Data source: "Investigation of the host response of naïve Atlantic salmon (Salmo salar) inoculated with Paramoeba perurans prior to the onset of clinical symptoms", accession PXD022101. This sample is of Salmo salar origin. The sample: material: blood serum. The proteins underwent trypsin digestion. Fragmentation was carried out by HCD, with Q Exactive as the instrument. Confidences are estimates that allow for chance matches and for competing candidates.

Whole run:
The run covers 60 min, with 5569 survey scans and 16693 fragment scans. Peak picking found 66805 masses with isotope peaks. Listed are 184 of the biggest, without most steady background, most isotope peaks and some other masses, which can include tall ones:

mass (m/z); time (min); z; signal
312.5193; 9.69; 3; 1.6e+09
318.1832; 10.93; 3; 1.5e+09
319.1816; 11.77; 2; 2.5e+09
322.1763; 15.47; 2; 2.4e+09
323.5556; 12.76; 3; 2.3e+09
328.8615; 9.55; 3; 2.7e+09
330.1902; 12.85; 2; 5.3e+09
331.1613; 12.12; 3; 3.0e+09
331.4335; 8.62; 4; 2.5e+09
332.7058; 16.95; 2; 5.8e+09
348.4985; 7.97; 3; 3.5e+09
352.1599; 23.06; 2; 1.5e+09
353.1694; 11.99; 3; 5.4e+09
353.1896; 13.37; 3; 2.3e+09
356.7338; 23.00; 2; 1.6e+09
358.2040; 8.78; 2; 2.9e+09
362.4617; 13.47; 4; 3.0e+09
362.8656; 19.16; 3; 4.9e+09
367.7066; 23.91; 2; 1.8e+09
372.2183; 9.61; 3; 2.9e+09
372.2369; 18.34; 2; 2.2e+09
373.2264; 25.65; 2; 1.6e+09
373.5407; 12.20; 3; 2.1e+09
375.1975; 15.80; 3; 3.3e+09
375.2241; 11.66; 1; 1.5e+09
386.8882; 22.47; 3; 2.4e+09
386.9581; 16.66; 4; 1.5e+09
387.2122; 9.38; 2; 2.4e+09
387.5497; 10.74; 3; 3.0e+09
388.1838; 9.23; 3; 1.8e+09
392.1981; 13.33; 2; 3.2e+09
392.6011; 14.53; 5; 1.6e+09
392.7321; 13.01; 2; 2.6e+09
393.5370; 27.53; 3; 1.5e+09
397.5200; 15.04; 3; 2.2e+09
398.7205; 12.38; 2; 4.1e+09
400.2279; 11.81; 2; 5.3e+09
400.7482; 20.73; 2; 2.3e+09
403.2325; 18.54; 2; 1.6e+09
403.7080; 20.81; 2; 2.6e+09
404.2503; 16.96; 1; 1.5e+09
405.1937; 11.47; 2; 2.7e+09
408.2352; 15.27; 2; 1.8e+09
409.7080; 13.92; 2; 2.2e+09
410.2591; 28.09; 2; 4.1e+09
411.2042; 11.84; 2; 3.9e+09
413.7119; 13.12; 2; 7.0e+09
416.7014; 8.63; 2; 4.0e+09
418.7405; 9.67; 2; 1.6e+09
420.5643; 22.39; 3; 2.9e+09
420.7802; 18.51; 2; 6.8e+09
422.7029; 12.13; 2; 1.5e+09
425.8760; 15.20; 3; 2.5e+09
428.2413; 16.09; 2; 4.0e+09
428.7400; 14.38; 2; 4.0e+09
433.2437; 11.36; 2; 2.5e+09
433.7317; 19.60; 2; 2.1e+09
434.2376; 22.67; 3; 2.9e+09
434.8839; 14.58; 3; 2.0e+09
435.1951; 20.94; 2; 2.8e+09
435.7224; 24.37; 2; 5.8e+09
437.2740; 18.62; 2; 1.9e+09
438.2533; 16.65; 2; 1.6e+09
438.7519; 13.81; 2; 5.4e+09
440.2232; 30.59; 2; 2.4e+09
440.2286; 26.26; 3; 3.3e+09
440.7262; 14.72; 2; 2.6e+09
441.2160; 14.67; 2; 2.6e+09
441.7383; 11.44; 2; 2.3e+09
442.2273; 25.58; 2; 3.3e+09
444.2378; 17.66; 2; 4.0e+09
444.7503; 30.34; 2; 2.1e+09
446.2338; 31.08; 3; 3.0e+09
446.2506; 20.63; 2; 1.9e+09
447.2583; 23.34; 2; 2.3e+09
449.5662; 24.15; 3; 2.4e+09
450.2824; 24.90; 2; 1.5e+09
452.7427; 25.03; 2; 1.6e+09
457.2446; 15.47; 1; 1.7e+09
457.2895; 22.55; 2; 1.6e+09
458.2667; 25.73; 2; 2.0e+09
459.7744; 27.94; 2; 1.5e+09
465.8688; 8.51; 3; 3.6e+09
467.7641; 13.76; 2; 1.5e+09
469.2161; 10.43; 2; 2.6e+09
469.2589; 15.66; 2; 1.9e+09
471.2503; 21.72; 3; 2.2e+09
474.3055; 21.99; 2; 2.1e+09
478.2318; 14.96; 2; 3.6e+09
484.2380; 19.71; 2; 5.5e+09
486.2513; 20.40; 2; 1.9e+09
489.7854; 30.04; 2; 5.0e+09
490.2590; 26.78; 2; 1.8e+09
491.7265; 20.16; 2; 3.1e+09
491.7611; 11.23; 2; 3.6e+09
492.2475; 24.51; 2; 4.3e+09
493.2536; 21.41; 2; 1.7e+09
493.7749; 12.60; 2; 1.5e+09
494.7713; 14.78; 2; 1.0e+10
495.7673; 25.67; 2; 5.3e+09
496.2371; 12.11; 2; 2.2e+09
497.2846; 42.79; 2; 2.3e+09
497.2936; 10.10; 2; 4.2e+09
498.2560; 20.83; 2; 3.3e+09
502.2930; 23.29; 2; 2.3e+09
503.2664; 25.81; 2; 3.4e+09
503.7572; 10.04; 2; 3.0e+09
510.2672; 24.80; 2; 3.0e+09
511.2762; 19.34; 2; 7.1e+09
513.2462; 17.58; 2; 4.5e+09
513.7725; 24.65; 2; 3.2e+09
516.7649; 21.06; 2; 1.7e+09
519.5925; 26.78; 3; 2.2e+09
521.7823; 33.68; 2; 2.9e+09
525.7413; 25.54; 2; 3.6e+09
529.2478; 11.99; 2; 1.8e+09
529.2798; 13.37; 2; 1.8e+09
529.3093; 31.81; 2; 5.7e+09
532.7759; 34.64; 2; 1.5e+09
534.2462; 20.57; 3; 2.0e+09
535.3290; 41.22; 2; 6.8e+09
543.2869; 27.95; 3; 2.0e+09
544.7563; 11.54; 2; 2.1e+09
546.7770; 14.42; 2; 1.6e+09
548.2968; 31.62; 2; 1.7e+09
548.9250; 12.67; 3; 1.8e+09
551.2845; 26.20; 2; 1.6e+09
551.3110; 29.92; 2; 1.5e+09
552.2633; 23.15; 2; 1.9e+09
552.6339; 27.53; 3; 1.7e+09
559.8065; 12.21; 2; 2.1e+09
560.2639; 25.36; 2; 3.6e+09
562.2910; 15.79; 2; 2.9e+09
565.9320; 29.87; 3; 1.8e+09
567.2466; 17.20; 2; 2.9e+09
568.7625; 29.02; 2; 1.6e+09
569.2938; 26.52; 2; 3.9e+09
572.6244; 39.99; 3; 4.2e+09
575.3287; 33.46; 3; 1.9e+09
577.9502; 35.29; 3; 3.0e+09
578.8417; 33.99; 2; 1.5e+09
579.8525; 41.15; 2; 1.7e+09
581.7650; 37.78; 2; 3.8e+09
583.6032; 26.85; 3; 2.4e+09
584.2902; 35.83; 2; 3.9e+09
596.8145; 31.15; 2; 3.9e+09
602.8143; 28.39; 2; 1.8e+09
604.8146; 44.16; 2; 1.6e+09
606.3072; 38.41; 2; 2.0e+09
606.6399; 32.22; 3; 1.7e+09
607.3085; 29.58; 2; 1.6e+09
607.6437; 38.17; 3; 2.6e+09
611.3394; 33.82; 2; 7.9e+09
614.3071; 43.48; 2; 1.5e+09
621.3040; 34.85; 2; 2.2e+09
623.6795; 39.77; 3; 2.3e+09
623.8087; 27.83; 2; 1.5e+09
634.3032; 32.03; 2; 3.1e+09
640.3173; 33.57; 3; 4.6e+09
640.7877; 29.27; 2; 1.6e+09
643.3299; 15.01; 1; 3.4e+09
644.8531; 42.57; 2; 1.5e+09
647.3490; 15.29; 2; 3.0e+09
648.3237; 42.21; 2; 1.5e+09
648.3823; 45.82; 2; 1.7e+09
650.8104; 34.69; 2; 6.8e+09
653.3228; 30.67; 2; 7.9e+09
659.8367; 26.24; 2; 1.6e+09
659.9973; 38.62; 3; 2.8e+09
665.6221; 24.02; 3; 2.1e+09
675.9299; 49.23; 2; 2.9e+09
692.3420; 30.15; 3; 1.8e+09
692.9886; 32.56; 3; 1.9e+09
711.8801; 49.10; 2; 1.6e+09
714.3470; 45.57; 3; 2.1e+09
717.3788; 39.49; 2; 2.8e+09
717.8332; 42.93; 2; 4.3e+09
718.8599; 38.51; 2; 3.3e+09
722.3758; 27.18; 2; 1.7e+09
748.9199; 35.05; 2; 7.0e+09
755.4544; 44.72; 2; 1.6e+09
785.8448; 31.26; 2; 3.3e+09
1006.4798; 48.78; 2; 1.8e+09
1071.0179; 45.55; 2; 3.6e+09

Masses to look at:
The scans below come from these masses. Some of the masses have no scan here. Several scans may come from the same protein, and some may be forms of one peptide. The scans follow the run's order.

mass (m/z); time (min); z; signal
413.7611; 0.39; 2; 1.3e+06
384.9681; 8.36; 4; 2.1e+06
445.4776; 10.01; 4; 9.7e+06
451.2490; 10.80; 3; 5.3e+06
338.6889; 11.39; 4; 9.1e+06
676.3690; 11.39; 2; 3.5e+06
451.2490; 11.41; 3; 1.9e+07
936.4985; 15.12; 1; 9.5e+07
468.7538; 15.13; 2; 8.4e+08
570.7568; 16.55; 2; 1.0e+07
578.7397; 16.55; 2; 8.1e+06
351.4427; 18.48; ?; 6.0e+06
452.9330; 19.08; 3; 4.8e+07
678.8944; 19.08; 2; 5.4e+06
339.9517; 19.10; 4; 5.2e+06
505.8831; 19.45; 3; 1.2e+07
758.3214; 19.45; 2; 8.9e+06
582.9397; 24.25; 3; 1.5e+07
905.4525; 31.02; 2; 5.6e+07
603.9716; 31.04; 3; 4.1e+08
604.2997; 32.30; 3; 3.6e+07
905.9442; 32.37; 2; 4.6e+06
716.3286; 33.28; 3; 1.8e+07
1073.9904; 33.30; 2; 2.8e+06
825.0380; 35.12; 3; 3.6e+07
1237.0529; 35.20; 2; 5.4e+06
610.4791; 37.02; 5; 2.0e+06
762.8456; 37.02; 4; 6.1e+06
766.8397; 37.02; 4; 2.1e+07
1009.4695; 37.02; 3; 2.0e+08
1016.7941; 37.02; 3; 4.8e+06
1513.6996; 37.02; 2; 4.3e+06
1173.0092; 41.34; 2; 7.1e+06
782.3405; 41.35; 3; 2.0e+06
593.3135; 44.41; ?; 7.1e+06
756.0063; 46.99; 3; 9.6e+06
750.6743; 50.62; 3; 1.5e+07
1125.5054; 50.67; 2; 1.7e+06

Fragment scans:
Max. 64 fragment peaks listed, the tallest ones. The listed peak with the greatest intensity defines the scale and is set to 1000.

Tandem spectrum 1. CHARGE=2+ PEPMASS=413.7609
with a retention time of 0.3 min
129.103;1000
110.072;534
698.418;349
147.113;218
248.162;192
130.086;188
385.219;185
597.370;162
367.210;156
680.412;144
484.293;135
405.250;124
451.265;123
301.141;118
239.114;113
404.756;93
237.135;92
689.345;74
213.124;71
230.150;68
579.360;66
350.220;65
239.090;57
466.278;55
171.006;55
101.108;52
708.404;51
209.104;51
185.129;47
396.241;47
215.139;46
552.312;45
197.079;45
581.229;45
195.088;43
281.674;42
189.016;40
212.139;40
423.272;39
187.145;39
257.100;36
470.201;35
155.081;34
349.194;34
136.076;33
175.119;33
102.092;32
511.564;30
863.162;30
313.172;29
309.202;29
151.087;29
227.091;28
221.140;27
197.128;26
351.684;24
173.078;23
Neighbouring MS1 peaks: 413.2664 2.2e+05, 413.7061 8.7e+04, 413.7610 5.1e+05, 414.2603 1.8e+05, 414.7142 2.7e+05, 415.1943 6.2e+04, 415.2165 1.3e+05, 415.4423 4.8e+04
Peptide call: KTIVHTK (prob. 99%)
Source protein: Fibrinogen alpha chain (LOC106578169, A0A1S3N9Y0)
Assigned peaks: 129.103 y1-H2O; 110.072 immonium H; 698.418 y6; 147.113 y1; 248.162 y2; 130.086 y1-NH3; 385.219 y3; 597.370 y5; 367.210 y3-H2O; 680.412 b6; 484.293 y4; 405.250 p-NH3^2; 451.265 internal TIVH; 239.114 internal HT; 404.756 p-H2O^2; 237.135 internal VH; 213.124 b2-NH3; 230.150 b2; 579.360 b5; 350.220 internal IVH; 466.278 y4-H2O; 101.108 a1; 215.139 internal TI; 281.674 b5-NH3^2; 212.139 b2-H2O; 187.145 internal TI-CO; 197.128 internal TI-H2O

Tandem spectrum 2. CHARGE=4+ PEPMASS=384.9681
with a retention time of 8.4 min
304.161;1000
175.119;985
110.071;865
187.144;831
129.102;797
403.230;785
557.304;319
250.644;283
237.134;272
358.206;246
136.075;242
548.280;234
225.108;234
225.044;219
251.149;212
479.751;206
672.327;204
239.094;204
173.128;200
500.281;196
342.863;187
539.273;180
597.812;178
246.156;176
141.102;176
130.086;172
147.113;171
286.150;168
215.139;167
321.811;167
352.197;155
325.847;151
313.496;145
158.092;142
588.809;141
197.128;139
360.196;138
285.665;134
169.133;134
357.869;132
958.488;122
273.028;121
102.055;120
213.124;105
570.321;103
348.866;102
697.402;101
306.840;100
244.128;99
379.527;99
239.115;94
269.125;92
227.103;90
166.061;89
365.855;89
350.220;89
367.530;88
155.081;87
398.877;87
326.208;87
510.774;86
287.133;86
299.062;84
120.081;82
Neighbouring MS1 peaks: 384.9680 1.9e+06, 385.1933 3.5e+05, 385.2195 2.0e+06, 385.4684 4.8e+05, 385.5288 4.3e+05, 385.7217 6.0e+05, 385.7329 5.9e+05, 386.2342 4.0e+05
Peptide call: KTIVHTK(+57.02)DGPVER (prob. 70%)
Source protein: Fibrinogen alpha chain (LOC106578169, A0A1S3N9Y0), if the peptide is right
Assigned peaks: 304.161 y2; 175.119 y1; 110.071 immonium H; 187.144 internal TI-CO; 403.230 y3; 557.304 y5; 250.644 y4^2; 237.134 internal VH; 548.280 y9^2; 479.751 y8^2; 672.327 y6; 500.281 y4; 539.273 y9-H2O^2; 597.812 y10^2; 286.150 y2-H2O; 215.139 internal TI; 158.092 y1-NH3; 588.809 y10-H2O^2; 197.128 internal PV; 169.133 internal PV-CO; 958.488 y8; 102.055 immonium E; 213.124 b2-NH3; 239.115 internal HT; 365.855 y9^3; 350.220 internal IVH; 155.081 internal GP; 398.877 y10^3; 326.208 b3-NH3; 510.774 b9-NH3^2; 287.133 y2-NH3

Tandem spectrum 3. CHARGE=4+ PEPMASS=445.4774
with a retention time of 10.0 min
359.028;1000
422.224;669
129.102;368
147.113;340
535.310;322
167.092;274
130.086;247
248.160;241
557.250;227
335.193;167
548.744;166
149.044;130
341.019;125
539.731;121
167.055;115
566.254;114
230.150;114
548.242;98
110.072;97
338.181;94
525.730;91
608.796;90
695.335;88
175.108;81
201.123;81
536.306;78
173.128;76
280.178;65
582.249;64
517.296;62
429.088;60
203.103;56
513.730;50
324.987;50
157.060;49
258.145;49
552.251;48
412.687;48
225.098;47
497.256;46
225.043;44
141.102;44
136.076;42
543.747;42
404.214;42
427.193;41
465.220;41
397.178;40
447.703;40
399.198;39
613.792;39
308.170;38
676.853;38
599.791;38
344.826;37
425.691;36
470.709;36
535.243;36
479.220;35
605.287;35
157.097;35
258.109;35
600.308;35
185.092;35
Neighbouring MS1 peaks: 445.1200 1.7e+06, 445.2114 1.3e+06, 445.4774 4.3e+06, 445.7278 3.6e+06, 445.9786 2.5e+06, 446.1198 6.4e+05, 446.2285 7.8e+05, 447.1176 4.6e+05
Peptide call: TTSHGSSK(+57.02)GGSSLLSSTK (prob. 65%)
Source protein: Fibrinogen alpha chain (LOC106578169, A0A1S3N9Y0), if the peptide is right
Assigned peaks: 422.224 y4; 129.102 y1-H2O; 147.113 y1; 535.310 y5; 130.086 y1-NH3; 248.160 y2; 557.250 b12-H2O^2; 335.193 y3; 566.254 b12^2; 230.150 y2-H2O; 110.072 immonium H; 175.108 a2; 201.123 internal SL; 173.128 internal SL-CO; 517.296 y5-H2O; 203.103 b2; 513.730 b11-H2O^2; 225.098 internal SH; 497.256 y15^3; 404.214 y4-H2O; 427.193 b4; 399.198 a4; 613.792 b13-H2O^2; 676.853 y14^2; 470.709 b10-NH3^2; 479.220 b10^2; 185.092 b2-H2O

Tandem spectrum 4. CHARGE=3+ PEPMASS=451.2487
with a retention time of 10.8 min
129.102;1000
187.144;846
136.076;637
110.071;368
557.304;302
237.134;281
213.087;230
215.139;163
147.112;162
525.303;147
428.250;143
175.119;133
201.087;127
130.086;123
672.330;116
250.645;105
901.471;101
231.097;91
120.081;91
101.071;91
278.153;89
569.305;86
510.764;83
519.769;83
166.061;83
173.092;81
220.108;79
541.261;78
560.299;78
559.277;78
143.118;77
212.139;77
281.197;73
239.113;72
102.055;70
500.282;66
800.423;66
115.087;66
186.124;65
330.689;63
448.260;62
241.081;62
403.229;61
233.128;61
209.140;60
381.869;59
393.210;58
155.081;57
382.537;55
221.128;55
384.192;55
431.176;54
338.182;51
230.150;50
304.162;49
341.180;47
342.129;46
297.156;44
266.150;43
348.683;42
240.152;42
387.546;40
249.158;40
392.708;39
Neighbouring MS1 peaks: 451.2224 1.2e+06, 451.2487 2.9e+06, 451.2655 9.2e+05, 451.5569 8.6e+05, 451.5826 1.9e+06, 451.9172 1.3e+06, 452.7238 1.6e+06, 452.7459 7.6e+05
Peptide call: TIVHTKDGPVER (prob. 99%)
Source protein: Fibrinogen alpha chain (LOC106578169, A0A1S3N9Y0)
Assigned peaks: 187.144 a2; 110.071 immonium H; 557.304 y5; 215.139 b2; 175.119 y1; 672.330 y6; 250.645 y4^2; 901.471 y8; 569.305 y10^2; 510.764 y9-H2O^2; 519.769 y9^2; 560.299 y10-H2O^2; 102.055 immonium E; 500.282 y4; 800.423 y7; 403.229 y3; 338.182 internal VHT; 304.162 y2

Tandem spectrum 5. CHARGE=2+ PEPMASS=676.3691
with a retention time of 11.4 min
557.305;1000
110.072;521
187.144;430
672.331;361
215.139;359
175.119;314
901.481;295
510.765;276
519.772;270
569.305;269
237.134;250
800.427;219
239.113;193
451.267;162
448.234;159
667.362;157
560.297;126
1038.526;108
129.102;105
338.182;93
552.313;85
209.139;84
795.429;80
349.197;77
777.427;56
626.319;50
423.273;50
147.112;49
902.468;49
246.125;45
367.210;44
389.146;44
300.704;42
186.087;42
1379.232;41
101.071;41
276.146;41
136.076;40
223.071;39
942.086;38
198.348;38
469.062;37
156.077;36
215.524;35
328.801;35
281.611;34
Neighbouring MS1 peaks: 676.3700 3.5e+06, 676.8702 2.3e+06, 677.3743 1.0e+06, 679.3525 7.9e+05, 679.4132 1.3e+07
Same neutral mass as scan 4, at another charge. Recurring here: that scan's b2, y1, y5, y6, y7, y8, y9^2 and y10^2.
Peptide call: TIVHTKDGPVER (prob. 99%)
Source protein: Fibrinogen alpha chain (LOC106578169, A0A1S3N9Y0)
Assigned peaks: 557.305 y5; 110.072 immonium H; 187.144 a2; 672.331 y6; 215.139 b2; 175.119 y1; 901.481 y8; 510.765 y9-H2O^2; 519.772 y9^2; 569.305 y10^2; 237.134 internal VH; 800.427 y7; 239.113 internal HT; 451.267 b4; 667.362 p-H2O^2; 560.297 y10-H2O^2; 1038.526 y9; 338.182 internal VHT; 552.313 b5; 209.139 internal VH-CO; 795.429 b7; 349.197 internal HTK-H2O; 777.427 b7-H2O; 423.273 a4; 367.210 internal HTK

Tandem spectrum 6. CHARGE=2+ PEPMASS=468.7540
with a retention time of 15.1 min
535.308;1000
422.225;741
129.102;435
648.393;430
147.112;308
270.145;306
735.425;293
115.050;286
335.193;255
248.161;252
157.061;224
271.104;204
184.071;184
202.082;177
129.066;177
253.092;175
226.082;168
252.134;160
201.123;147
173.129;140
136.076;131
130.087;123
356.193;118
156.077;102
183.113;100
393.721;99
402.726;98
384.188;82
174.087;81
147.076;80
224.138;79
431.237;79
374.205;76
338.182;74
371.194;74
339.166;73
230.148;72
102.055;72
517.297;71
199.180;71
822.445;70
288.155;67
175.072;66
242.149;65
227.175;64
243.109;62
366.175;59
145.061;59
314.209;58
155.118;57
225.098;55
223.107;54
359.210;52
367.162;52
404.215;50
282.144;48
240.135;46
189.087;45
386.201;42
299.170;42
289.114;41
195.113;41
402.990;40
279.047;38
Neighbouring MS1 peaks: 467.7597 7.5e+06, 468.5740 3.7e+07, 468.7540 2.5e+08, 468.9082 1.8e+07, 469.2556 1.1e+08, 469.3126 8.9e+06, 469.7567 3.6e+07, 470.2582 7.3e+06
Peptide call: GGSSLLSSTK (prob. 99%)
Source protein: Fibrinogen alpha chain (LOC106578169, A0A1S3N9Y0)
Assigned peaks: 535.308 y5; 422.225 y4; 129.102 y1-H2O; 648.393 y6; 147.112 y1; 270.145 internal SSL-H2O; 735.425 y7; 115.050 b2; 335.193 y3; 248.161 y2; 157.061 internal SS-H2O; 271.104 b4-H2O; 184.071 b3-H2O; 202.082 b3; 201.123 internal SL; 173.129 internal SL-CO; 130.087 y1-NH3; 183.113 internal SL-H2O; 402.726 y8-H2O^2; 384.188 b5-H2O; 174.087 a3; 147.076 internal SS-CO; 431.237 y9-H2O^2; 230.148 y2-H2O; 517.297 y5-H2O; 199.180 internal LL-CO; 288.155 internal SSL; 175.072 internal SS; 227.175 internal LL; 145.061 internal GS; 314.209 internal SLL; 359.210 y7-H2O^2; 404.215 y4-H2O; 189.087 internal ST; 289.114 b4

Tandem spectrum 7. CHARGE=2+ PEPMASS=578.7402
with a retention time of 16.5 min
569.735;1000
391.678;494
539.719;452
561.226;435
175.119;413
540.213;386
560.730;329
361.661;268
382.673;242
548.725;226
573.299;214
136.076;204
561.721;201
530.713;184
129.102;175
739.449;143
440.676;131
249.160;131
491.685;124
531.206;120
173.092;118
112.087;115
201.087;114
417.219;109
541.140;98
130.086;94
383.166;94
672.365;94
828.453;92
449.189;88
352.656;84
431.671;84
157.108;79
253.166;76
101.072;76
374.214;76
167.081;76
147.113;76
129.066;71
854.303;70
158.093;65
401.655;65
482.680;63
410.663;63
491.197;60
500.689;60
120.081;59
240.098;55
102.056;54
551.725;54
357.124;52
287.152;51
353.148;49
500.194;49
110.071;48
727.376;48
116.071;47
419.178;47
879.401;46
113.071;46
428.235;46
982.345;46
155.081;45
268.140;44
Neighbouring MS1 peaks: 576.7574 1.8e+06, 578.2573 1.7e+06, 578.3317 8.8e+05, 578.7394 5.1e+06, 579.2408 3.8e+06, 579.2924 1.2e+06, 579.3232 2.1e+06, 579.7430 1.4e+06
Peptide call: QMDQLEAQR + a calcium ion in place of two protons (+37.947 Da) (site open) (prob. 50%)
Source protein: Fibrinogen alpha chain (LOC106578169, A0A1S3N9Y0), if the peptide is right
Assigned peaks: 569.735 p-H2O^2; 175.119 y1; 440.676 y7-NH3^2; 112.087 immonium R-NH3; 541.140 b4; 449.189 y7^2; 157.108 y1-H2O; 101.072 a1; 374.214 y3; 854.303 b7; 158.093 y1-NH3; 102.056 immonium E; 727.376 y6-NH3

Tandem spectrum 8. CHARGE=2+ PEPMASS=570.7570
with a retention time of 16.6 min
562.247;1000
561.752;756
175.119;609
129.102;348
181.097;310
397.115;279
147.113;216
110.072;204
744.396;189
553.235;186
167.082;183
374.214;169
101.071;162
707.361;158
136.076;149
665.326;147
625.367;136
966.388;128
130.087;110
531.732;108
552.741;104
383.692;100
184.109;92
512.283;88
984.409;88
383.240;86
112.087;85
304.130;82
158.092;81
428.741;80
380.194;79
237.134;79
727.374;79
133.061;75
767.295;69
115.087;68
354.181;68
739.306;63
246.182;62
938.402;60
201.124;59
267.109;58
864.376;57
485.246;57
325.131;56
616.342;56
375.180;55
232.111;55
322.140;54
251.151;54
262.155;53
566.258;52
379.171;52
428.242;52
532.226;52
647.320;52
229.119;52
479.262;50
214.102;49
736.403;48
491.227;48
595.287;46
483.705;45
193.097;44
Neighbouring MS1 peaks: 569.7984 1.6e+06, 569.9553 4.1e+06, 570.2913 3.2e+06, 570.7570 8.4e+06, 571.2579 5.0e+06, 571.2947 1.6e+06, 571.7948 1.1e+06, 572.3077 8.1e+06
Peptide call: QMDQLEAQR + a sodium ion in place of a proton (+21.982 Da) (site open) (prob. 90%)
Source protein: Fibrinogen alpha chain (LOC106578169, A0A1S3N9Y0)
Assigned peaks: 562.247 p-NH3^2; 561.752 p-H2O^2; 175.119 y1; 397.115 b3; 744.396 y6; 374.214 y3; 101.071 a1; 966.388 b8; 112.087 immonium R-NH3; 158.092 y1-NH3; 727.374 y6-NH3; 767.295 b6; 739.306 a6; 938.402 a8; 864.376 y7-NH3; 485.246 y4-H2O; 616.342 y5; 232.111 a2

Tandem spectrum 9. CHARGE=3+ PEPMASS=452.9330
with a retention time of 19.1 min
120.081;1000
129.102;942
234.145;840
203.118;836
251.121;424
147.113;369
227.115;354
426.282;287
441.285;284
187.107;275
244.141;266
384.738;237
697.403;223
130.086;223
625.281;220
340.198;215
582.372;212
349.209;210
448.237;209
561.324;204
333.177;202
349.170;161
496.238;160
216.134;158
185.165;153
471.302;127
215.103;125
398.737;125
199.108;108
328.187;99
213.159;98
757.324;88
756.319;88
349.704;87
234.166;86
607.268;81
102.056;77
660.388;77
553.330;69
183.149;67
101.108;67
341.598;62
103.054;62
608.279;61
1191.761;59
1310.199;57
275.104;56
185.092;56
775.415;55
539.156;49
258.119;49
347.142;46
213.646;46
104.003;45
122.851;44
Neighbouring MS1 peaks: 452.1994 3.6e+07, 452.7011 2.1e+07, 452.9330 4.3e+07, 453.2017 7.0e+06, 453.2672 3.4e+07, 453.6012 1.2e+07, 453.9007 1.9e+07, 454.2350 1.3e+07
Peptide call: SRPLKDVLVDSK (prob. 99%)
Source protein: Fibrinogen alpha chain (LOC106578169, A0A1S3N9Y0)
Assigned peaks: 129.102 y1-H2O; 234.145 y2; 147.113 y1; 227.115 b2-NH3; 244.141 b2; 697.403 b6; 130.086 y1-NH3; 340.198 b6-H2O^2; 582.372 b5; 349.209 b6^2; 448.237 y4; 561.324 y5; 349.170 y3; 216.134 y2-H2O; 398.737 b7^2; 328.187 internal DVL; 660.388 y6; 553.330 b10-H2O^2; 101.108 immonium K; 775.415 y7

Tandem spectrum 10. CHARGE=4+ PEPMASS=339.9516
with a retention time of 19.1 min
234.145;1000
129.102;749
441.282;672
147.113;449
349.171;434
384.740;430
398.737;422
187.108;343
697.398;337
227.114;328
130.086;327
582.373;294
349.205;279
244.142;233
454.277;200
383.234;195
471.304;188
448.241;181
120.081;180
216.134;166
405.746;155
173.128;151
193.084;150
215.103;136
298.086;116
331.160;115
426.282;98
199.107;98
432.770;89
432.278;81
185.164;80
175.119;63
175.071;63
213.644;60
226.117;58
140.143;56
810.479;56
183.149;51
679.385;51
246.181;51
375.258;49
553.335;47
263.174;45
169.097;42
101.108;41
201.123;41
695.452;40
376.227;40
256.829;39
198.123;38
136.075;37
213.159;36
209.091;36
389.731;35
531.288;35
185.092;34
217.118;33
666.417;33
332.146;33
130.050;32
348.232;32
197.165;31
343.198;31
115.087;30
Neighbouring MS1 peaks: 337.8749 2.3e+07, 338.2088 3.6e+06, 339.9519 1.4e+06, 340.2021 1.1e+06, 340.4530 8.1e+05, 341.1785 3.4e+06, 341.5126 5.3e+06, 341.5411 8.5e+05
Same neutral mass as scan 9, in a different charge state and at about the same time. Recurring here: that scan's b5, b6, b6^2, b7^2, y1, y2, y3 and y4.
Peptide call: SRPLKDVLVDSK (prob. 99%)
Source protein: Fibrinogen alpha chain (LOC106578169, A0A1S3N9Y0)
Assigned peaks: 234.145 y2; 129.102 y1-H2O; 147.113 y1; 349.171 y3; 398.737 b7^2; 187.108 internal DV-CO; 697.398 b6; 227.114 b2-NH3; 130.086 y1-NH3; 582.373 b5; 349.205 b6^2; 244.142 b2; 454.277 b4; 448.241 y4; 216.134 y2-H2O; 215.103 internal DV; 331.160 y3-H2O; 426.282 a4; 185.164 internal VL-CO; 679.385 b6-H2O; 553.335 internal PLKDV; 101.108 immonium K; 213.159 internal VL; 389.731 b7-H2O^2; 217.118 y2-NH3; 666.417 internal PLKDVL; 332.146 y3-NH3; 343.198 internal KDV

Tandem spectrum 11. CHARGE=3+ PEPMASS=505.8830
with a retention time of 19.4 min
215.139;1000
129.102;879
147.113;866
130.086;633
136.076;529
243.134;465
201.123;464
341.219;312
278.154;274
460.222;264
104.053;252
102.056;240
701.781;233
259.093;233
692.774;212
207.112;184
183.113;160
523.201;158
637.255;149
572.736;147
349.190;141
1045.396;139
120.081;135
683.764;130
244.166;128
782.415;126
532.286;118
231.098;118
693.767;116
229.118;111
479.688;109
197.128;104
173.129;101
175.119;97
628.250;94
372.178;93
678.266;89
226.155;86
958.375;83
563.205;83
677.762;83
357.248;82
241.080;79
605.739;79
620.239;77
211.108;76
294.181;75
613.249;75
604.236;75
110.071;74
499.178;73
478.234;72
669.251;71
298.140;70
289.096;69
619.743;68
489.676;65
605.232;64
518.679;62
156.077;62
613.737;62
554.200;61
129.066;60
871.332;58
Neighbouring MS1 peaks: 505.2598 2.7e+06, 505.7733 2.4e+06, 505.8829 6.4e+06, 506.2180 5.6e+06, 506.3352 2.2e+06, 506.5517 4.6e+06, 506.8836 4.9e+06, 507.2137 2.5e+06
Peptide call: IEEVSSGPGC(+57.02)EAMK plus a sodium ion in place of a proton (+21.982 Da), site not determined (prob. 90%)
Source protein: Fibrinogen alpha chain (LOC106578169, A0A1S3N9Y0)
Assigned peaks: 215.139 a2; 129.102 y1-H2O; 147.113 y1; 130.086 y1-NH3; 243.134 b2; 201.123 internal EV-CO; 278.154 y2; 104.053 immonium M; 102.056 immonium E; 701.781 y13^2; 259.093 internal EE; 692.774 y13-H2O^2; 523.201 y10^2; 637.255 y12^2; 572.736 y11^2; 349.190 y3; 1045.396 y10; 231.098 internal EE-CO; 229.118 internal EV; 479.688 y9^2; 628.250 y12-H2O^2; 372.178 b3; 958.375 y9; 241.080 internal EE-H2O; 211.108 internal EV-H2O; 871.332 y8

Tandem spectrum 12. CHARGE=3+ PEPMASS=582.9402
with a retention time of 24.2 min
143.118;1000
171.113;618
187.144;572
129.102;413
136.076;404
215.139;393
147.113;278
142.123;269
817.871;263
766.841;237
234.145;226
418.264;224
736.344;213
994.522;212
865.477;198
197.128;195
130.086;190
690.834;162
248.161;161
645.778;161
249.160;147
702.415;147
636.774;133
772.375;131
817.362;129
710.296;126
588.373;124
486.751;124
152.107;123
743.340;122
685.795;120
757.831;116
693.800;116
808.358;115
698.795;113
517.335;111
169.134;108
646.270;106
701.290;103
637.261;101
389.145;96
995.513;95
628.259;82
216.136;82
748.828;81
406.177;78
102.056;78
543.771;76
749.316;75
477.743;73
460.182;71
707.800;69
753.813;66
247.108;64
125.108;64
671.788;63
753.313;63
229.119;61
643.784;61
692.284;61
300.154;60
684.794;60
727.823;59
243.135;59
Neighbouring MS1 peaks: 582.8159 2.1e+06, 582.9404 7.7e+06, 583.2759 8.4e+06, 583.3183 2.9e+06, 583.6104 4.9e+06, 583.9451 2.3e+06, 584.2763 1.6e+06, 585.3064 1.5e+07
Peptide call: LTLEAEGSSASSAATVSK and a calcium ion in place of two protons (+37.947 Da), position not fixed by the fragments (prob. 40%)
Source protein: Fibrinogen alpha chain (LOC106578169, A0A1S3N9Y0), if the peptide is right
Assigned peaks: 187.144 a2; 129.102 y1-H2O; 215.139 b2; 147.113 y1; 766.841 y16^2; 234.145 y2; 197.128 b2-H2O; 130.086 y1-NH3; 645.778 y14^2; 636.774 y14-H2O^2; 817.362 y17^2; 710.296 y15^2; 757.831 y16-H2O^2; 808.358 y17-H2O^2; 701.290 y15-H2O^2; 637.261 y14-NH3^2; 216.136 y2-H2O; 102.056 immonium E

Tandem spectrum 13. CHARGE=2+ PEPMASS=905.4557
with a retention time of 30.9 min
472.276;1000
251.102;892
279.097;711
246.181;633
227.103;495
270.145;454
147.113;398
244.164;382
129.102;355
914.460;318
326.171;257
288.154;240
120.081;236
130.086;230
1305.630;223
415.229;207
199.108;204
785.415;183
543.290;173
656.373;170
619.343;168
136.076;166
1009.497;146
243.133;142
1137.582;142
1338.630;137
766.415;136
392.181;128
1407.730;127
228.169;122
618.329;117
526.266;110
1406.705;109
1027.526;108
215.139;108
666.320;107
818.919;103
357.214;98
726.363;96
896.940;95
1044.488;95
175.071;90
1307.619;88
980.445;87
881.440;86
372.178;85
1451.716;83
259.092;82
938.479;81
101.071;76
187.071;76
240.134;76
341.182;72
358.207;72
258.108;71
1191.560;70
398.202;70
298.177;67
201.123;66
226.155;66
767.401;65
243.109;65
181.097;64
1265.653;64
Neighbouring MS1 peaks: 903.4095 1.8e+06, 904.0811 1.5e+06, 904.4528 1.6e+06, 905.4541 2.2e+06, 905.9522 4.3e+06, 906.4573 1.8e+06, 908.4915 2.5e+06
Peptide call: SSLAGEQKQDFFPEVK (prob. 99%)
Source protein: Fibrinogen alpha chain (LOC106578169, A0A1S3N9Y0)
Assigned peaks: 472.276 y4; 246.181 y2; 227.103 internal PE; 270.145 b3-H2O; 147.113 y1; 129.102 y1-H2O; 326.171 internal PEV; 288.154 b3; 120.081 immonium F; 130.086 y1-NH3; 199.108 internal PE-CO; 619.343 y5; 1009.497 y8; 1338.630 b12; 766.415 y6; 228.169 y2-H2O; 357.214 y3-H2O; 726.363 y12^2; 896.940 p-NH3^2; 1044.488 b10; 175.071 b2; 881.440 y7; 1451.716 y12; 101.071 immonium Q; 187.071 internal GE; 341.182 b4-H2O; 258.108 internal EQ; 1191.560 b11; 398.202 b5-H2O; 201.123 internal SL; 1265.653 y10

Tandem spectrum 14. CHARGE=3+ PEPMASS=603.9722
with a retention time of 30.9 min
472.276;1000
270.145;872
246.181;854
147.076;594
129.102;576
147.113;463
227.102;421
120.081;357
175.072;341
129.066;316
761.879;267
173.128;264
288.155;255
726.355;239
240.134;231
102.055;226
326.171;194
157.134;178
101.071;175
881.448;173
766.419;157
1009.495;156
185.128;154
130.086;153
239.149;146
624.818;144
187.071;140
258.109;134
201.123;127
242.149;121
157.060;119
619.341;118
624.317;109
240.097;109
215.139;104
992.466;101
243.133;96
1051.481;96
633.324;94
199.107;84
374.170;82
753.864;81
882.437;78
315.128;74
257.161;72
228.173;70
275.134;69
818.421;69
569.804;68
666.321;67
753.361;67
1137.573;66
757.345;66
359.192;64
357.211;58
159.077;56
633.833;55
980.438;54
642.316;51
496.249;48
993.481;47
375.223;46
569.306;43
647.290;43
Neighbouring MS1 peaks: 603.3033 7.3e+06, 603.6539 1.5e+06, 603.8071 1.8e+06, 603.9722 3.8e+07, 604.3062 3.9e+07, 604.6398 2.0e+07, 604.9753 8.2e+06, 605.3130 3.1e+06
Same neutral mass as scan 13, in a different charge state and at about the same time. The peaks in common include scan 13's y1, y2, y4, y5, y6, y7, y8 and y12^2.
Peptide call: SSLAGEQKQDFFPEVK (prob. 99%)
Source protein: Fibrinogen alpha chain (LOC106578169, A0A1S3N9Y0)
Assigned peaks: 472.276 y4; 270.145 b3-H2O; 246.181 y2; 147.076 a2; 129.102 y1-H2O; 147.113 y1; 227.102 internal PE; 120.081 immonium F; 175.072 b2; 129.066 internal AG; 761.879 y13^2; 173.128 internal SL-CO; 288.155 b3; 726.355 y12^2; 102.055 immonium E; 326.171 internal PEV; 157.134 internal LA-CO; 101.071 immonium Q; 881.448 y7; 766.419 y6; 1009.495 y8; 185.128 internal LA; 130.086 y1-NH3; 624.818 y10-NH3^2; 187.071 internal GE; 258.109 internal EQ; 201.123 internal SL; 242.149 internal LAG; 157.060 b2-H2O; 619.341 y5; 624.317 y10-H2O^2; 240.097 internal EQ-H2O; 992.466 y8-NH3; 633.324 y10^2; 199.107 internal PE-CO; 374.170 internal FPE; 753.864 y13-NH3^2 isotope; 315.128 internal GEQ; 257.161 internal QK; 818.421 y14^2; 753.361 y13-NH3^2; 359.192 b4; 357.211 y3-H2O; 159.077 internal GE-CO; 496.249 y8-H2O^2; 375.223 y3; 569.306 y9^2

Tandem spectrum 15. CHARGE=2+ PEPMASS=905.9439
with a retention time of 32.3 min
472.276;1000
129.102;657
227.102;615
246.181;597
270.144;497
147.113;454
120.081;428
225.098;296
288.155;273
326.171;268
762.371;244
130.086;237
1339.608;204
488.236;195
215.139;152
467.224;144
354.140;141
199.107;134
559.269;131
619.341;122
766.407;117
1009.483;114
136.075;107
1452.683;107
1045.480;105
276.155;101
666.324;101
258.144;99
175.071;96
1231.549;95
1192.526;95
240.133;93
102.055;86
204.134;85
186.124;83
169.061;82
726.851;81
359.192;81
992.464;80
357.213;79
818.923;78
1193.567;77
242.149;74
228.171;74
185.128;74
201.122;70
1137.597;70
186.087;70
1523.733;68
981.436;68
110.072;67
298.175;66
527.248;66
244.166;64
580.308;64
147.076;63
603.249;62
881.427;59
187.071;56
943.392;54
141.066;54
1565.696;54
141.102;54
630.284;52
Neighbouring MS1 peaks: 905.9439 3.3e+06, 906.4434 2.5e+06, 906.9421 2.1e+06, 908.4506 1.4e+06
Against scan 13, the neutral mass is about 0.98 Da heavier. Shared peaks include that scan's b3, y1, y2, y4, y5, y6, y7 and y8. Shifted by that mass, divided by the ion's charge: that scan's b10 to 1045.480, b11 to 1192.526, b12 to 1339.608, y12 to 1452.683, y12^2 to 726.851.
Peptide call: SSLAGEQ(+0.98)KQDFFPEVK (prob. 98%)
Source protein: Fibrinogen alpha chain (LOC106578169, A0A1S3N9Y0)
Assigned peaks: 472.276 y4; 129.102 y1-H2O; 227.102 internal PE; 246.181 y2; 270.144 b3-H2O; 147.113 y1; 120.081 immonium F; 288.155 b3; 326.171 internal PEV; 762.371 y13^2; 130.086 y1-NH3; 1339.608 b12; 199.107 internal PE-CO; 619.341 y5; 766.407 y6; 1009.483 y8; 1452.683 y12; 1045.480 b10; 258.144 internal Q(+0.98)K; 175.071 b2; 1192.526 b11; 102.055 immonium E; 169.061 internal GE-H2O; 726.851 y12^2; 359.192 b4; 992.464 y8-NH3; 357.213 y3-H2O; 818.923 y14^2; 242.149 internal LAG; 228.171 y2-H2O; 185.128 internal LA; 201.122 internal SL; 1137.597 y9; 1523.733 y13; 527.248 b6-H2O; 147.076 a2; 881.427 y7; 187.071 internal GE; 1565.696 b14

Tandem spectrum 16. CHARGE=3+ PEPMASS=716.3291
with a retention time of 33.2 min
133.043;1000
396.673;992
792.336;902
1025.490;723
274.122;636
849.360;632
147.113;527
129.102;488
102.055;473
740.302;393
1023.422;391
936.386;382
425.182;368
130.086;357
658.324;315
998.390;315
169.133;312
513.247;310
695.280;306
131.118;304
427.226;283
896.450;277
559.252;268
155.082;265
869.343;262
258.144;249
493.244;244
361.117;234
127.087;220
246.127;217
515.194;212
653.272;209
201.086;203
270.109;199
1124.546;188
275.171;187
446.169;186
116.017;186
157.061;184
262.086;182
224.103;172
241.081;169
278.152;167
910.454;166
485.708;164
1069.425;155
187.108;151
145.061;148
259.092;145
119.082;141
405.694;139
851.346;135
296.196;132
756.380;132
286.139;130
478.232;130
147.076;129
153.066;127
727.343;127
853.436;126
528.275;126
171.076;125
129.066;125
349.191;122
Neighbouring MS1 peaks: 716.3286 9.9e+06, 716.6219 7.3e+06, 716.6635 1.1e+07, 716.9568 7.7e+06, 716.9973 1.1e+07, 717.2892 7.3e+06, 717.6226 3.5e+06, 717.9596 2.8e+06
Against scan 11, the neutral mass is about 631.34 Da heavier. The peaks in common include that scan's y1, y2 and y3.
Peptide call: DGPVERIEEVSSGPGC(+57.02)EAMK (prob. 99%)
Source protein: Fibrinogen alpha chain (LOC106578169, A0A1S3N9Y0)
Assigned peaks: 133.043 immonium C(cam); 396.673 y7^2; 792.336 y7; 1025.490 b9; 849.360 y8; 147.113 y1; 129.102 y1-H2O; 102.055 immonium E; 1023.422 y10; 936.386 y9; 425.182 y8^2; 130.086 y1-NH3; 513.247 b9^2; 695.280 y6; 896.450 b8; 361.117 internal C(+57.02)EA; 515.194 internal PGC(+57.02)EA; 270.109 b3; 1124.546 b10; 278.152 y2; 145.061 a2; 478.232 y4; 528.275 internal ERIE; 349.191 y3
Another precursor seems to contribute: LC(+57.02)LGDVC(+57.02)TC(+57.02)AEESC(+57.02)SMQK (3+, m/z 716.62): 274.122 b2; 275.171 y2; 493.244 y4; 559.252 b5; 653.272 y5; 658.324 b6; 740.302 y6; 869.343 y7; 998.390 y8; 1069.425 y9

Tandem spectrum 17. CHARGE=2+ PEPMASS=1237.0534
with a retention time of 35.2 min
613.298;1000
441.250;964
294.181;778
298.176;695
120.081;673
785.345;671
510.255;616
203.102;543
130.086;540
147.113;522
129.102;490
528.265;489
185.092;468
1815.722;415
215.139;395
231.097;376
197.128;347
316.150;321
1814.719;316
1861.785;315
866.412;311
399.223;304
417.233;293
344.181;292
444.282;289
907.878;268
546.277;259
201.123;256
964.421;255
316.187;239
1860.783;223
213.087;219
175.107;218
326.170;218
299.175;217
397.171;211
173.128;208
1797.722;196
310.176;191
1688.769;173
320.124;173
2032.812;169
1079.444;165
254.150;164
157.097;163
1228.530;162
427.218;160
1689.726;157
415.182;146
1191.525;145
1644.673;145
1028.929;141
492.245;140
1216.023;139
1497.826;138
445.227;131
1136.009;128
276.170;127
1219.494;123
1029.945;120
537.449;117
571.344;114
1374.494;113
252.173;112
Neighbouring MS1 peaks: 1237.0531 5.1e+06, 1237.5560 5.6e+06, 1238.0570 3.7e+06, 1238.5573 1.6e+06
Peptide call: TTITELGGGGGGGGGGMRGDGDGDFFK (prob. 90%)
Source protein: Fibrinogen alpha chain (LOC106578169, A0A1S3N9Y0)
Assigned peaks: 613.298 y5; 441.250 y3; 294.181 y2; 298.176 b3-H2O; 120.081 immonium F; 785.345 y7; 203.102 b2; 130.086 y1-NH3; 147.113 y1; 129.102 y1-H2O; 528.265 b5-H2O; 185.092 b2-H2O; 215.139 internal TI; 231.097 internal TE; 197.128 internal TI-H2O; 399.223 b4-H2O; 417.233 b4; 344.181 internal ITE; 907.878 y21^2; 546.277 b5; 964.421 y22^2; 316.187 b3; 213.087 internal TE-H2O; 175.107 a2; 326.170 internal ITE-H2O; 1797.722 y21-NH3; 1688.769 b20; 320.124 internal GDF; 1228.530 p-NH3^2; 445.227 internal TITE; 1136.009 y25^2; 276.170 y2-H2O

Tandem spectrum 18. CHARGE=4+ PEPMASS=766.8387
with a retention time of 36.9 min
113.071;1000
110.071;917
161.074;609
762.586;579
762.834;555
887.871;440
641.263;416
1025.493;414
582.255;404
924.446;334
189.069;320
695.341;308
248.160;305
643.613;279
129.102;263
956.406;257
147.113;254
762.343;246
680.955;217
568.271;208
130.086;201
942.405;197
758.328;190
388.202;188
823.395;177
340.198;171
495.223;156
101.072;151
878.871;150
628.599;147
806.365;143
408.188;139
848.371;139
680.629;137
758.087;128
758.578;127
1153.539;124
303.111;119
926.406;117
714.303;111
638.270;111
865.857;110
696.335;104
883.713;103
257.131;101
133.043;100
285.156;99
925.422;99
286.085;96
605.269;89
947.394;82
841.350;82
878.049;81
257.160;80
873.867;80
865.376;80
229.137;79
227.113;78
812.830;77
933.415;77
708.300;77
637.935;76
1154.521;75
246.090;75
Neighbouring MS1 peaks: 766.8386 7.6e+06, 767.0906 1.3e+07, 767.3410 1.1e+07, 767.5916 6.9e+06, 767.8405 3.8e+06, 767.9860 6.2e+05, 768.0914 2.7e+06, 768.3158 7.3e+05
Peptide call: GMGGLGGGLGSLGGGDFTSTGHQTTQISSC(+57.02)TK + a calcium ion in place of two protons (+37.947 Da) (site open) (prob. 40%)
Source protein: Fibrinogen alpha chain (LOC106578169, A0A1S3N9Y0), if the peptide is right
Assigned peaks: 110.071 immonium H; 161.074 a2; 762.586 p-NH3^4; 762.834 p-NH3^4 isotope; 1025.493 y9; 582.255 y5; 924.446 y8; 189.069 b2; 695.341 y6; 248.160 y2; 129.102 y1-H2O; 956.406 b22^2; 147.113 y1; 762.343 p-H2O^4; 568.271 y10-H2O^2; 130.086 y1-NH3; 823.395 y7; 495.223 y4; 101.072 immonium Q; 806.365 y7-NH3; 408.188 y3; 1153.539 y10; 303.111 b4; 883.713 y27^3; 133.043 immonium C(cam); 285.156 internal GGLG; 947.394 b22-H2O^2; 246.090 b3

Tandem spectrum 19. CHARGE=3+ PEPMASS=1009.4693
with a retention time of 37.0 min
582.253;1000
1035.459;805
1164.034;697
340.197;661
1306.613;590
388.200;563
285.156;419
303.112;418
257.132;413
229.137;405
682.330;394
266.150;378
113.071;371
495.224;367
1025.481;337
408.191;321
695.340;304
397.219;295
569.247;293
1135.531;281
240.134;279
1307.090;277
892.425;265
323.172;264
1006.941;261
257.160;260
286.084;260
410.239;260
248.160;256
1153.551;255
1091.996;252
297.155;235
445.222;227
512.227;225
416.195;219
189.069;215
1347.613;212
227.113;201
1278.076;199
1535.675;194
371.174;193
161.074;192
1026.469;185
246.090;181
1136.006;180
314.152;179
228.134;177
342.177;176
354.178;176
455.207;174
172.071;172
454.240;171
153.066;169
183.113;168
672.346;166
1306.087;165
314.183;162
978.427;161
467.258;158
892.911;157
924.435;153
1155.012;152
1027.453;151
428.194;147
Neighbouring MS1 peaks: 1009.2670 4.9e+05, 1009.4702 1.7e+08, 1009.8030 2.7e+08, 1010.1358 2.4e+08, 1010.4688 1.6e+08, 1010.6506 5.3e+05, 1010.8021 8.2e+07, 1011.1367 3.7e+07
Peptide call: GMGGLGGGLGSLGGGDFTSTGHQTTQISSC(+57.02)TK (prob. 99%)
Source protein: Fibrinogen alpha chain (LOC106578169, A0A1S3N9Y0)
Assigned peaks: 582.253 y5; 1035.459 y20^2; 1164.034 y23^2; 388.200 a5; 285.156 internal GGLG; 303.112 b4; 682.330 b9-H2O; 495.224 y4; 1025.481 y9; 408.191 y3; 695.340 y6; 569.247 b8-H2O; 1135.531 y22^2; 892.425 y16^2; 1006.941 y19^2; 248.160 y2; 1153.551 y10; 1091.996 y21^2; 512.227 b7-H2O; 416.195 b5; 189.069 b2; 1347.613 y12; 161.074 a2; 1026.469 y20-H2O^2; 246.090 b3; 228.134 internal GGL; 455.207 b6-H2O; 172.071 internal GGG; 1306.087 y27^2; 978.427 y18^2; 924.435 y8; 1155.012 y23-H2O^2

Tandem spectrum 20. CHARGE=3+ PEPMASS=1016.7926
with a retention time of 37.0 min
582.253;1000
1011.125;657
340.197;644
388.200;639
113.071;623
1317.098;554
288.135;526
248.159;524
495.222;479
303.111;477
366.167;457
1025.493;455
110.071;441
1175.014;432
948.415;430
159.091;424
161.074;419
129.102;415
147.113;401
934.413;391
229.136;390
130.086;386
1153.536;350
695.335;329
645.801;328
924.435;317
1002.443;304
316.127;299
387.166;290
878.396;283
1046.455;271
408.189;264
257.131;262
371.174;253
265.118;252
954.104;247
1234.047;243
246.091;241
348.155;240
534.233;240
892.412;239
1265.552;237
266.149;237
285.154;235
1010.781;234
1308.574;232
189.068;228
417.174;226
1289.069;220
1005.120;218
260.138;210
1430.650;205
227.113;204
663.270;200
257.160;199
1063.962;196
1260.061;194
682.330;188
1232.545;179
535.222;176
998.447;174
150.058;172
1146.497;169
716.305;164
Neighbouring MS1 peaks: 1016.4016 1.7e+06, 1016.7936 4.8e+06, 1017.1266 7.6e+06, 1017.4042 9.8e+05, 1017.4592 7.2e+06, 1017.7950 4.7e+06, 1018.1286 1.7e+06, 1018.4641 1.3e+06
Against scan 19, this peptide measures about 21.97 Da heavier. Shared peaks include that scan's y3, y4, y5, y6, y8, y9, y10 and y16^2. Moved by the same mass, divided by the ion's charge: that scan's y20^2 to 1046.455, y22^2 to 1146.497, y23^2 to 1175.014, y27^2 to 1317.098.
Peptide call: GMGGLGGGLGSLGGGDFTSTGHQTTQISSC(+57.02)TK + a sodium ion in place of a proton (+21.982 Da) (site open) (prob. 90%)
Source protein: Fibrinogen alpha chain (LOC106578169, A0A1S3N9Y0)
Assigned peaks: 582.253 y5; 1011.125 p-NH3^3; 1317.098 y27^2; 248.159 y2; 495.222 y4; 303.111 b4; 1025.493 y9; 110.071 immonium H; 1175.014 y23^2; 948.415 b22^2; 161.074 a2; 129.102 y1-H2O; 147.113 y1; 130.086 y1-NH3; 1153.536 y10; 695.335 y6; 645.801 y11^2; 924.435 y8; 1046.455 y20^2; 408.189 y3; 954.104 y30^3; 1234.047 b27^2; 246.091 b3; 892.412 y16^2; 1265.552 b16; 285.154 internal GGLG; 1010.781 p-H2O^3; 1308.574 y27-NH3^2; 189.068 b2; 1430.650 y30^2; 1260.061 y25^2; 682.330 b9-H2O; 1146.497 y22^2

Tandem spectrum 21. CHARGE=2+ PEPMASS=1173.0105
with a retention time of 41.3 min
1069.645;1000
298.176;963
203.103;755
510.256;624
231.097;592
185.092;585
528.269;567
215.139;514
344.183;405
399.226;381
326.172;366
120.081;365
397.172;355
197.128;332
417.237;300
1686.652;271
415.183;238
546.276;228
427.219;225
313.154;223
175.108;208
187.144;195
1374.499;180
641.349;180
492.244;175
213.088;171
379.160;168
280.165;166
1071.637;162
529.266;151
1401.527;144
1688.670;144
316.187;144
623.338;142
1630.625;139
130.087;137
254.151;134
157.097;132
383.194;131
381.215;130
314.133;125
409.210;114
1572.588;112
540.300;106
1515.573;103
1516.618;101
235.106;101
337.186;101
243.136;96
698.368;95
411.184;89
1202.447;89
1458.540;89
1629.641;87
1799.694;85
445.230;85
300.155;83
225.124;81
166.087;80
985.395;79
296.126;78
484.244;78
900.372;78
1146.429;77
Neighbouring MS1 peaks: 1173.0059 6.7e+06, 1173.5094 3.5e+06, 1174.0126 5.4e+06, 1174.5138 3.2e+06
Compared with scan 17, this peptide measures about 128.09 Da lighter. Shared peaks include scan 17's b2, b3, b4 and b5. Moved by the same mass, divided by the ion's charge: scan 17's y22^2 to 900.372 (y21^2 here).
Peptide call: TTITELGGGGGGGGGGMRGDGDGDFF (prob. 90%)
Source protein: Fibrinogen alpha chain (LOC106578169, A0A1S3N9Y0)
Assigned peaks: 298.176 b3-H2O; 203.103 b2; 231.097 internal TE; 185.092 b2-H2O; 528.269 b5-H2O; 215.139 internal TI; 344.183 internal ITE; 399.226 b4-H2O; 326.172 internal ITE-H2O; 120.081 immonium F; 197.128 internal TI-H2O; 417.237 b4; 1686.652 y20; 546.276 b5; 313.154 y2; 175.108 a2; 187.144 internal TI-CO; 641.349 b6-H2O; 213.088 internal TE-H2O; 1401.527 y15; 316.187 b3; 1572.588 y18; 1515.573 y17; 243.136 internal EL; 698.368 b7-H2O; 1629.641 y19; 445.230 internal TITE; 300.155 internal ELG; 225.124 internal EL-H2O; 166.087 y1; 985.395 y9; 900.372 y21^2

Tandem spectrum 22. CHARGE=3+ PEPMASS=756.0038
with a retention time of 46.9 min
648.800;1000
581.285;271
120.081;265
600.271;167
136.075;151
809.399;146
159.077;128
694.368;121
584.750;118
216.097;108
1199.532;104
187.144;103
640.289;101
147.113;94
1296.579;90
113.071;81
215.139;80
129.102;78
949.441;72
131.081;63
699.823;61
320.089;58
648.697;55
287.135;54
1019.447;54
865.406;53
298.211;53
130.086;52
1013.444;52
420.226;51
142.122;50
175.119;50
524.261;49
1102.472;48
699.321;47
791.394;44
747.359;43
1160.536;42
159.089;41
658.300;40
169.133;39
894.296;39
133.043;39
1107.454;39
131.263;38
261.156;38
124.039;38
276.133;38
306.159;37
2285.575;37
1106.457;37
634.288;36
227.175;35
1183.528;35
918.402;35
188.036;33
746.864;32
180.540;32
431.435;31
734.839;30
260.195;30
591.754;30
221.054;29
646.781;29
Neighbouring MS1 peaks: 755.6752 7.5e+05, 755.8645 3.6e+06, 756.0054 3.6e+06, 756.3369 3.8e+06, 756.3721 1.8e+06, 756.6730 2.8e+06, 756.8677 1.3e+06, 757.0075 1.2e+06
Peptide call: TGGAADRFGADSFGM(+15.99)DLGAFMR (prob. 99%)
Source protein: Fibrinogen alpha chain (LOC106578169, A0A1S3N9Y0)
Assigned peaks: 581.285 y5; 120.081 immonium F; 809.399 y7; 159.077 b2; 694.368 y6; 216.097 b3; 131.081 a2; 320.089 internal GM(+15.99)D; 287.135 b4; 1019.447 b11; 1013.444 y9; 175.119 y1; 524.261 y4; 791.394 y7-H2O; 1160.536 y10; 276.133 internal FGA; 306.159 y2; 646.781 b14-H2O^2

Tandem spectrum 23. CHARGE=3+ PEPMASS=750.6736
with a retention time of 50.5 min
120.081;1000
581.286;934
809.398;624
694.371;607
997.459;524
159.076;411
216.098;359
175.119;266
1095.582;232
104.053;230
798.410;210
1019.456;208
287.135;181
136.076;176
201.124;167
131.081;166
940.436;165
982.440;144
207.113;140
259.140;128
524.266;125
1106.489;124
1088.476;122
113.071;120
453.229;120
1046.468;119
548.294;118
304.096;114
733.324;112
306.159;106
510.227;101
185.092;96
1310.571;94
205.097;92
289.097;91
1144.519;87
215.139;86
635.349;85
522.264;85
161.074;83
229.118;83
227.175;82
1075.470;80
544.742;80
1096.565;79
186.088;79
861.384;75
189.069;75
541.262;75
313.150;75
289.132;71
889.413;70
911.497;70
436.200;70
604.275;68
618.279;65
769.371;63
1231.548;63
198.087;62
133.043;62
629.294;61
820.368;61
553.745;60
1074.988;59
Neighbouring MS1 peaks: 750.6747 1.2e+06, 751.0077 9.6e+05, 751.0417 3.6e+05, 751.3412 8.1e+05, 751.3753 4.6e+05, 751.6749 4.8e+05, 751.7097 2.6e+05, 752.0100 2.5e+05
Compared with scan 22, the neutral mass is about 15.99 Da lighter. The peaks in common include that scan's b4, b11, y1, y2, y4, y5, y6 and y7. Shifted by that mass: scan 22's y9 to 997.459.
Peptide call: TGGAADRFGADSFGMDLGAFMR (prob. 99%)
Source protein: Fibrinogen alpha chain (LOC106578169, A0A1S3N9Y0)
Assigned peaks: 120.081 immonium F; 581.286 y5; 809.398 y7; 694.371 y6; 997.459 y9; 159.076 b2; 216.098 b3; 175.119 y1; 104.053 immonium M; 1019.456 b11; 287.135 b4; 201.124 internal DL-CO; 131.081 a2; 940.436 y8; 982.440 y18^2; 259.140 a4; 524.266 y4; 1106.489 b12; 1088.476 b12-H2O; 453.229 y3; 1046.468 y20^2; 304.096 internal GMD; 306.159 y2; 510.227 b11^2; 1310.571 b14; 205.097 internal FG; 1144.519 y10; 161.074 internal GM-CO; 229.118 internal DL; 544.742 b12-H2O^2; 186.088 internal GGA; 189.069 internal GM; 289.132 y2-NH3; 889.413 y16^2; 436.200 y3-NH3; 618.279 b13-H2O^2; 1231.548 y11; 198.087 b3-H2O; 629.294 b7; 553.745 b12^2; 1074.988 y21^2

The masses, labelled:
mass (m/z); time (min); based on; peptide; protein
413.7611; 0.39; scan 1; KTIVHTK; Fibrinogen alpha chain (A0A1S3N9Y0)
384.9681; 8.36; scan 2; KTIVHTK(+57.02)DGPVER (uncertain); Fibrinogen alpha chain (A0A1S3N9Y0), if the peptide is right
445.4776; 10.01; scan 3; TTSHGSSK(+57.02)GGSSLLSSTK (uncertain); Fibrinogen alpha chain (A0A1S3N9Y0), if the peptide is right
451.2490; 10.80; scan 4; TIVHTKDGPVER; Fibrinogen alpha chain (A0A1S3N9Y0)
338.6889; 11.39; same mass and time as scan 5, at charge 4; TIVHTKDGPVER; Fibrinogen alpha chain (A0A1S3N9Y0)
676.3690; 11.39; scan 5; TIVHTKDGPVER; Fibrinogen alpha chain (A0A1S3N9Y0)
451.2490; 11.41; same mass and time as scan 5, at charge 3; TIVHTKDGPVER; Fibrinogen alpha chain (A0A1S3N9Y0)
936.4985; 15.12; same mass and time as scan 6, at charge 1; GGSSLLSSTK; Fibrinogen alpha chain (A0A1S3N9Y0)
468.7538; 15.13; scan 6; GGSSLLSSTK; Fibrinogen alpha chain (A0A1S3N9Y0)
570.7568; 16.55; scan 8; QMDQLEAQR plus a sodium ion in place of a proton (+21.982 Da), site not determined; Fibrinogen alpha chain (A0A1S3N9Y0)
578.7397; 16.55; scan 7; QMDQLEAQR + a calcium ion in place of two protons (+37.947 Da) (site open) (uncertain); Fibrinogen alpha chain (A0A1S3N9Y0), if the peptide is right
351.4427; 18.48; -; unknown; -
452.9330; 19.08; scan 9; SRPLKDVLVDSK; Fibrinogen alpha chain (A0A1S3N9Y0)
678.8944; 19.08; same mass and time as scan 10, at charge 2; SRPLKDVLVDSK; Fibrinogen alpha chain (A0A1S3N9Y0)
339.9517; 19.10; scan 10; SRPLKDVLVDSK; Fibrinogen alpha chain (A0A1S3N9Y0)
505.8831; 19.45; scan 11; IEEVSSGPGC(+57.02)EAMK, carrying a sodium ion in place of a proton (+21.982 Da) at an undetermined site; Fibrinogen alpha chain (A0A1S3N9Y0)
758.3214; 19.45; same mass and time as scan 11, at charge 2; IEEVSSGPGC(+57.02)EAMK + a sodium ion in place of a proton (+21.982 Da) (site open); Fibrinogen alpha chain (A0A1S3N9Y0)
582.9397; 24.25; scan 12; LTLEAEGSSASSAATVSK, carrying a calcium ion in place of two protons (+37.947 Da) at an undetermined site (only a guess); Fibrinogen alpha chain (A0A1S3N9Y0), if the peptide is right
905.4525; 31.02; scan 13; SSLAGEQKQDFFPEVK; Fibrinogen alpha chain (A0A1S3N9Y0)
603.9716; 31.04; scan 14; SSLAGEQKQDFFPEVK; Fibrinogen alpha chain (A0A1S3N9Y0)
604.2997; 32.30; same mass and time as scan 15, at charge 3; SSLAGEQ(+0.98)KQDFFPEVK; Fibrinogen alpha chain (A0A1S3N9Y0)
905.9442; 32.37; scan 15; SSLAGEQ(+0.98)KQDFFPEVK; Fibrinogen alpha chain (A0A1S3N9Y0)
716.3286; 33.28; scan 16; DGPVERIEEVSSGPGC(+57.02)EAMK; Fibrinogen alpha chain (A0A1S3N9Y0)
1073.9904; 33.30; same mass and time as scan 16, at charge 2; DGPVERIEEVSSGPGC(+57.02)EAMK; Fibrinogen alpha chain (A0A1S3N9Y0)
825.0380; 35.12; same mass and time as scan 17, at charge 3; TTITELGGGGGGGGGGMRGDGDGDFFK; Fibrinogen alpha chain (A0A1S3N9Y0)
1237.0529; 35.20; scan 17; TTITELGGGGGGGGGGMRGDGDGDFFK; Fibrinogen alpha chain (A0A1S3N9Y0)
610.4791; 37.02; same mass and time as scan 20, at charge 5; GMGGLGGGLGSLGGGDFTSTGHQTTQISSC(+57.02)TK with a sodium ion in place of a proton (+21.982 Da) (unlocalised); Fibrinogen alpha chain (A0A1S3N9Y0)
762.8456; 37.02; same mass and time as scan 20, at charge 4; GMGGLGGGLGSLGGGDFTSTGHQTTQISSC(+57.02)TK and a sodium ion in place of a proton (+21.982 Da), position not fixed by the fragments; Fibrinogen alpha chain (A0A1S3N9Y0)
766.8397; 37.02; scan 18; GMGGLGGGLGSLGGGDFTSTGHQTTQISSC(+57.02)TK and a calcium ion in place of two protons (+37.947 Da), position not fixed by the fragments (only a guess); Fibrinogen alpha chain (A0A1S3N9Y0), if the peptide is right
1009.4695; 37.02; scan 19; GMGGLGGGLGSLGGGDFTSTGHQTTQISSC(+57.02)TK; Fibrinogen alpha chain (A0A1S3N9Y0)
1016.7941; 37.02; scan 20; GMGGLGGGLGSLGGGDFTSTGHQTTQISSC(+57.02)TK plus a sodium ion in place of a proton (+21.982 Da), site not determined; Fibrinogen alpha chain (A0A1S3N9Y0)
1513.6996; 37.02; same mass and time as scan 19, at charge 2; GMGGLGGGLGSLGGGDFTSTGHQTTQISSC(+57.02)TK; Fibrinogen alpha chain (A0A1S3N9Y0)
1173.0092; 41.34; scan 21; TTITELGGGGGGGGGGMRGDGDGDFF; Fibrinogen alpha chain (A0A1S3N9Y0)
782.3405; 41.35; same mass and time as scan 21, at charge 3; TTITELGGGGGGGGGGMRGDGDGDFF; Fibrinogen alpha chain (A0A1S3N9Y0)
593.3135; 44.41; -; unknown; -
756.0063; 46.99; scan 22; TGGAADRFGADSFGM(+15.99)DLGAFMR; Fibrinogen alpha chain (A0A1S3N9Y0)
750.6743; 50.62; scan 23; TGGAADRFGADSFGMDLGAFMR; Fibrinogen alpha chain (A0A1S3N9Y0)
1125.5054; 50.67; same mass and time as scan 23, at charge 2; TGGAADRFGADSFGMDLGAFMR; Fibrinogen alpha chain (A0A1S3N9Y0)

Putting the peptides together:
- Scans 1, 4, 5, 6, 8, 9, 10, 11, 13, 14, 15, 16, 17, 19, 20, 21, 22 and 23: 12 peptides of Fibrinogen alpha chain (LOC106578169, A0A1S3N9Y0). These scans cover residues 200-208, 223-234, 237-252, 310-368, 372-398 and 436-467 of its 503 residues. Scans 2, 3, 7, 12 and 18 may belong here too.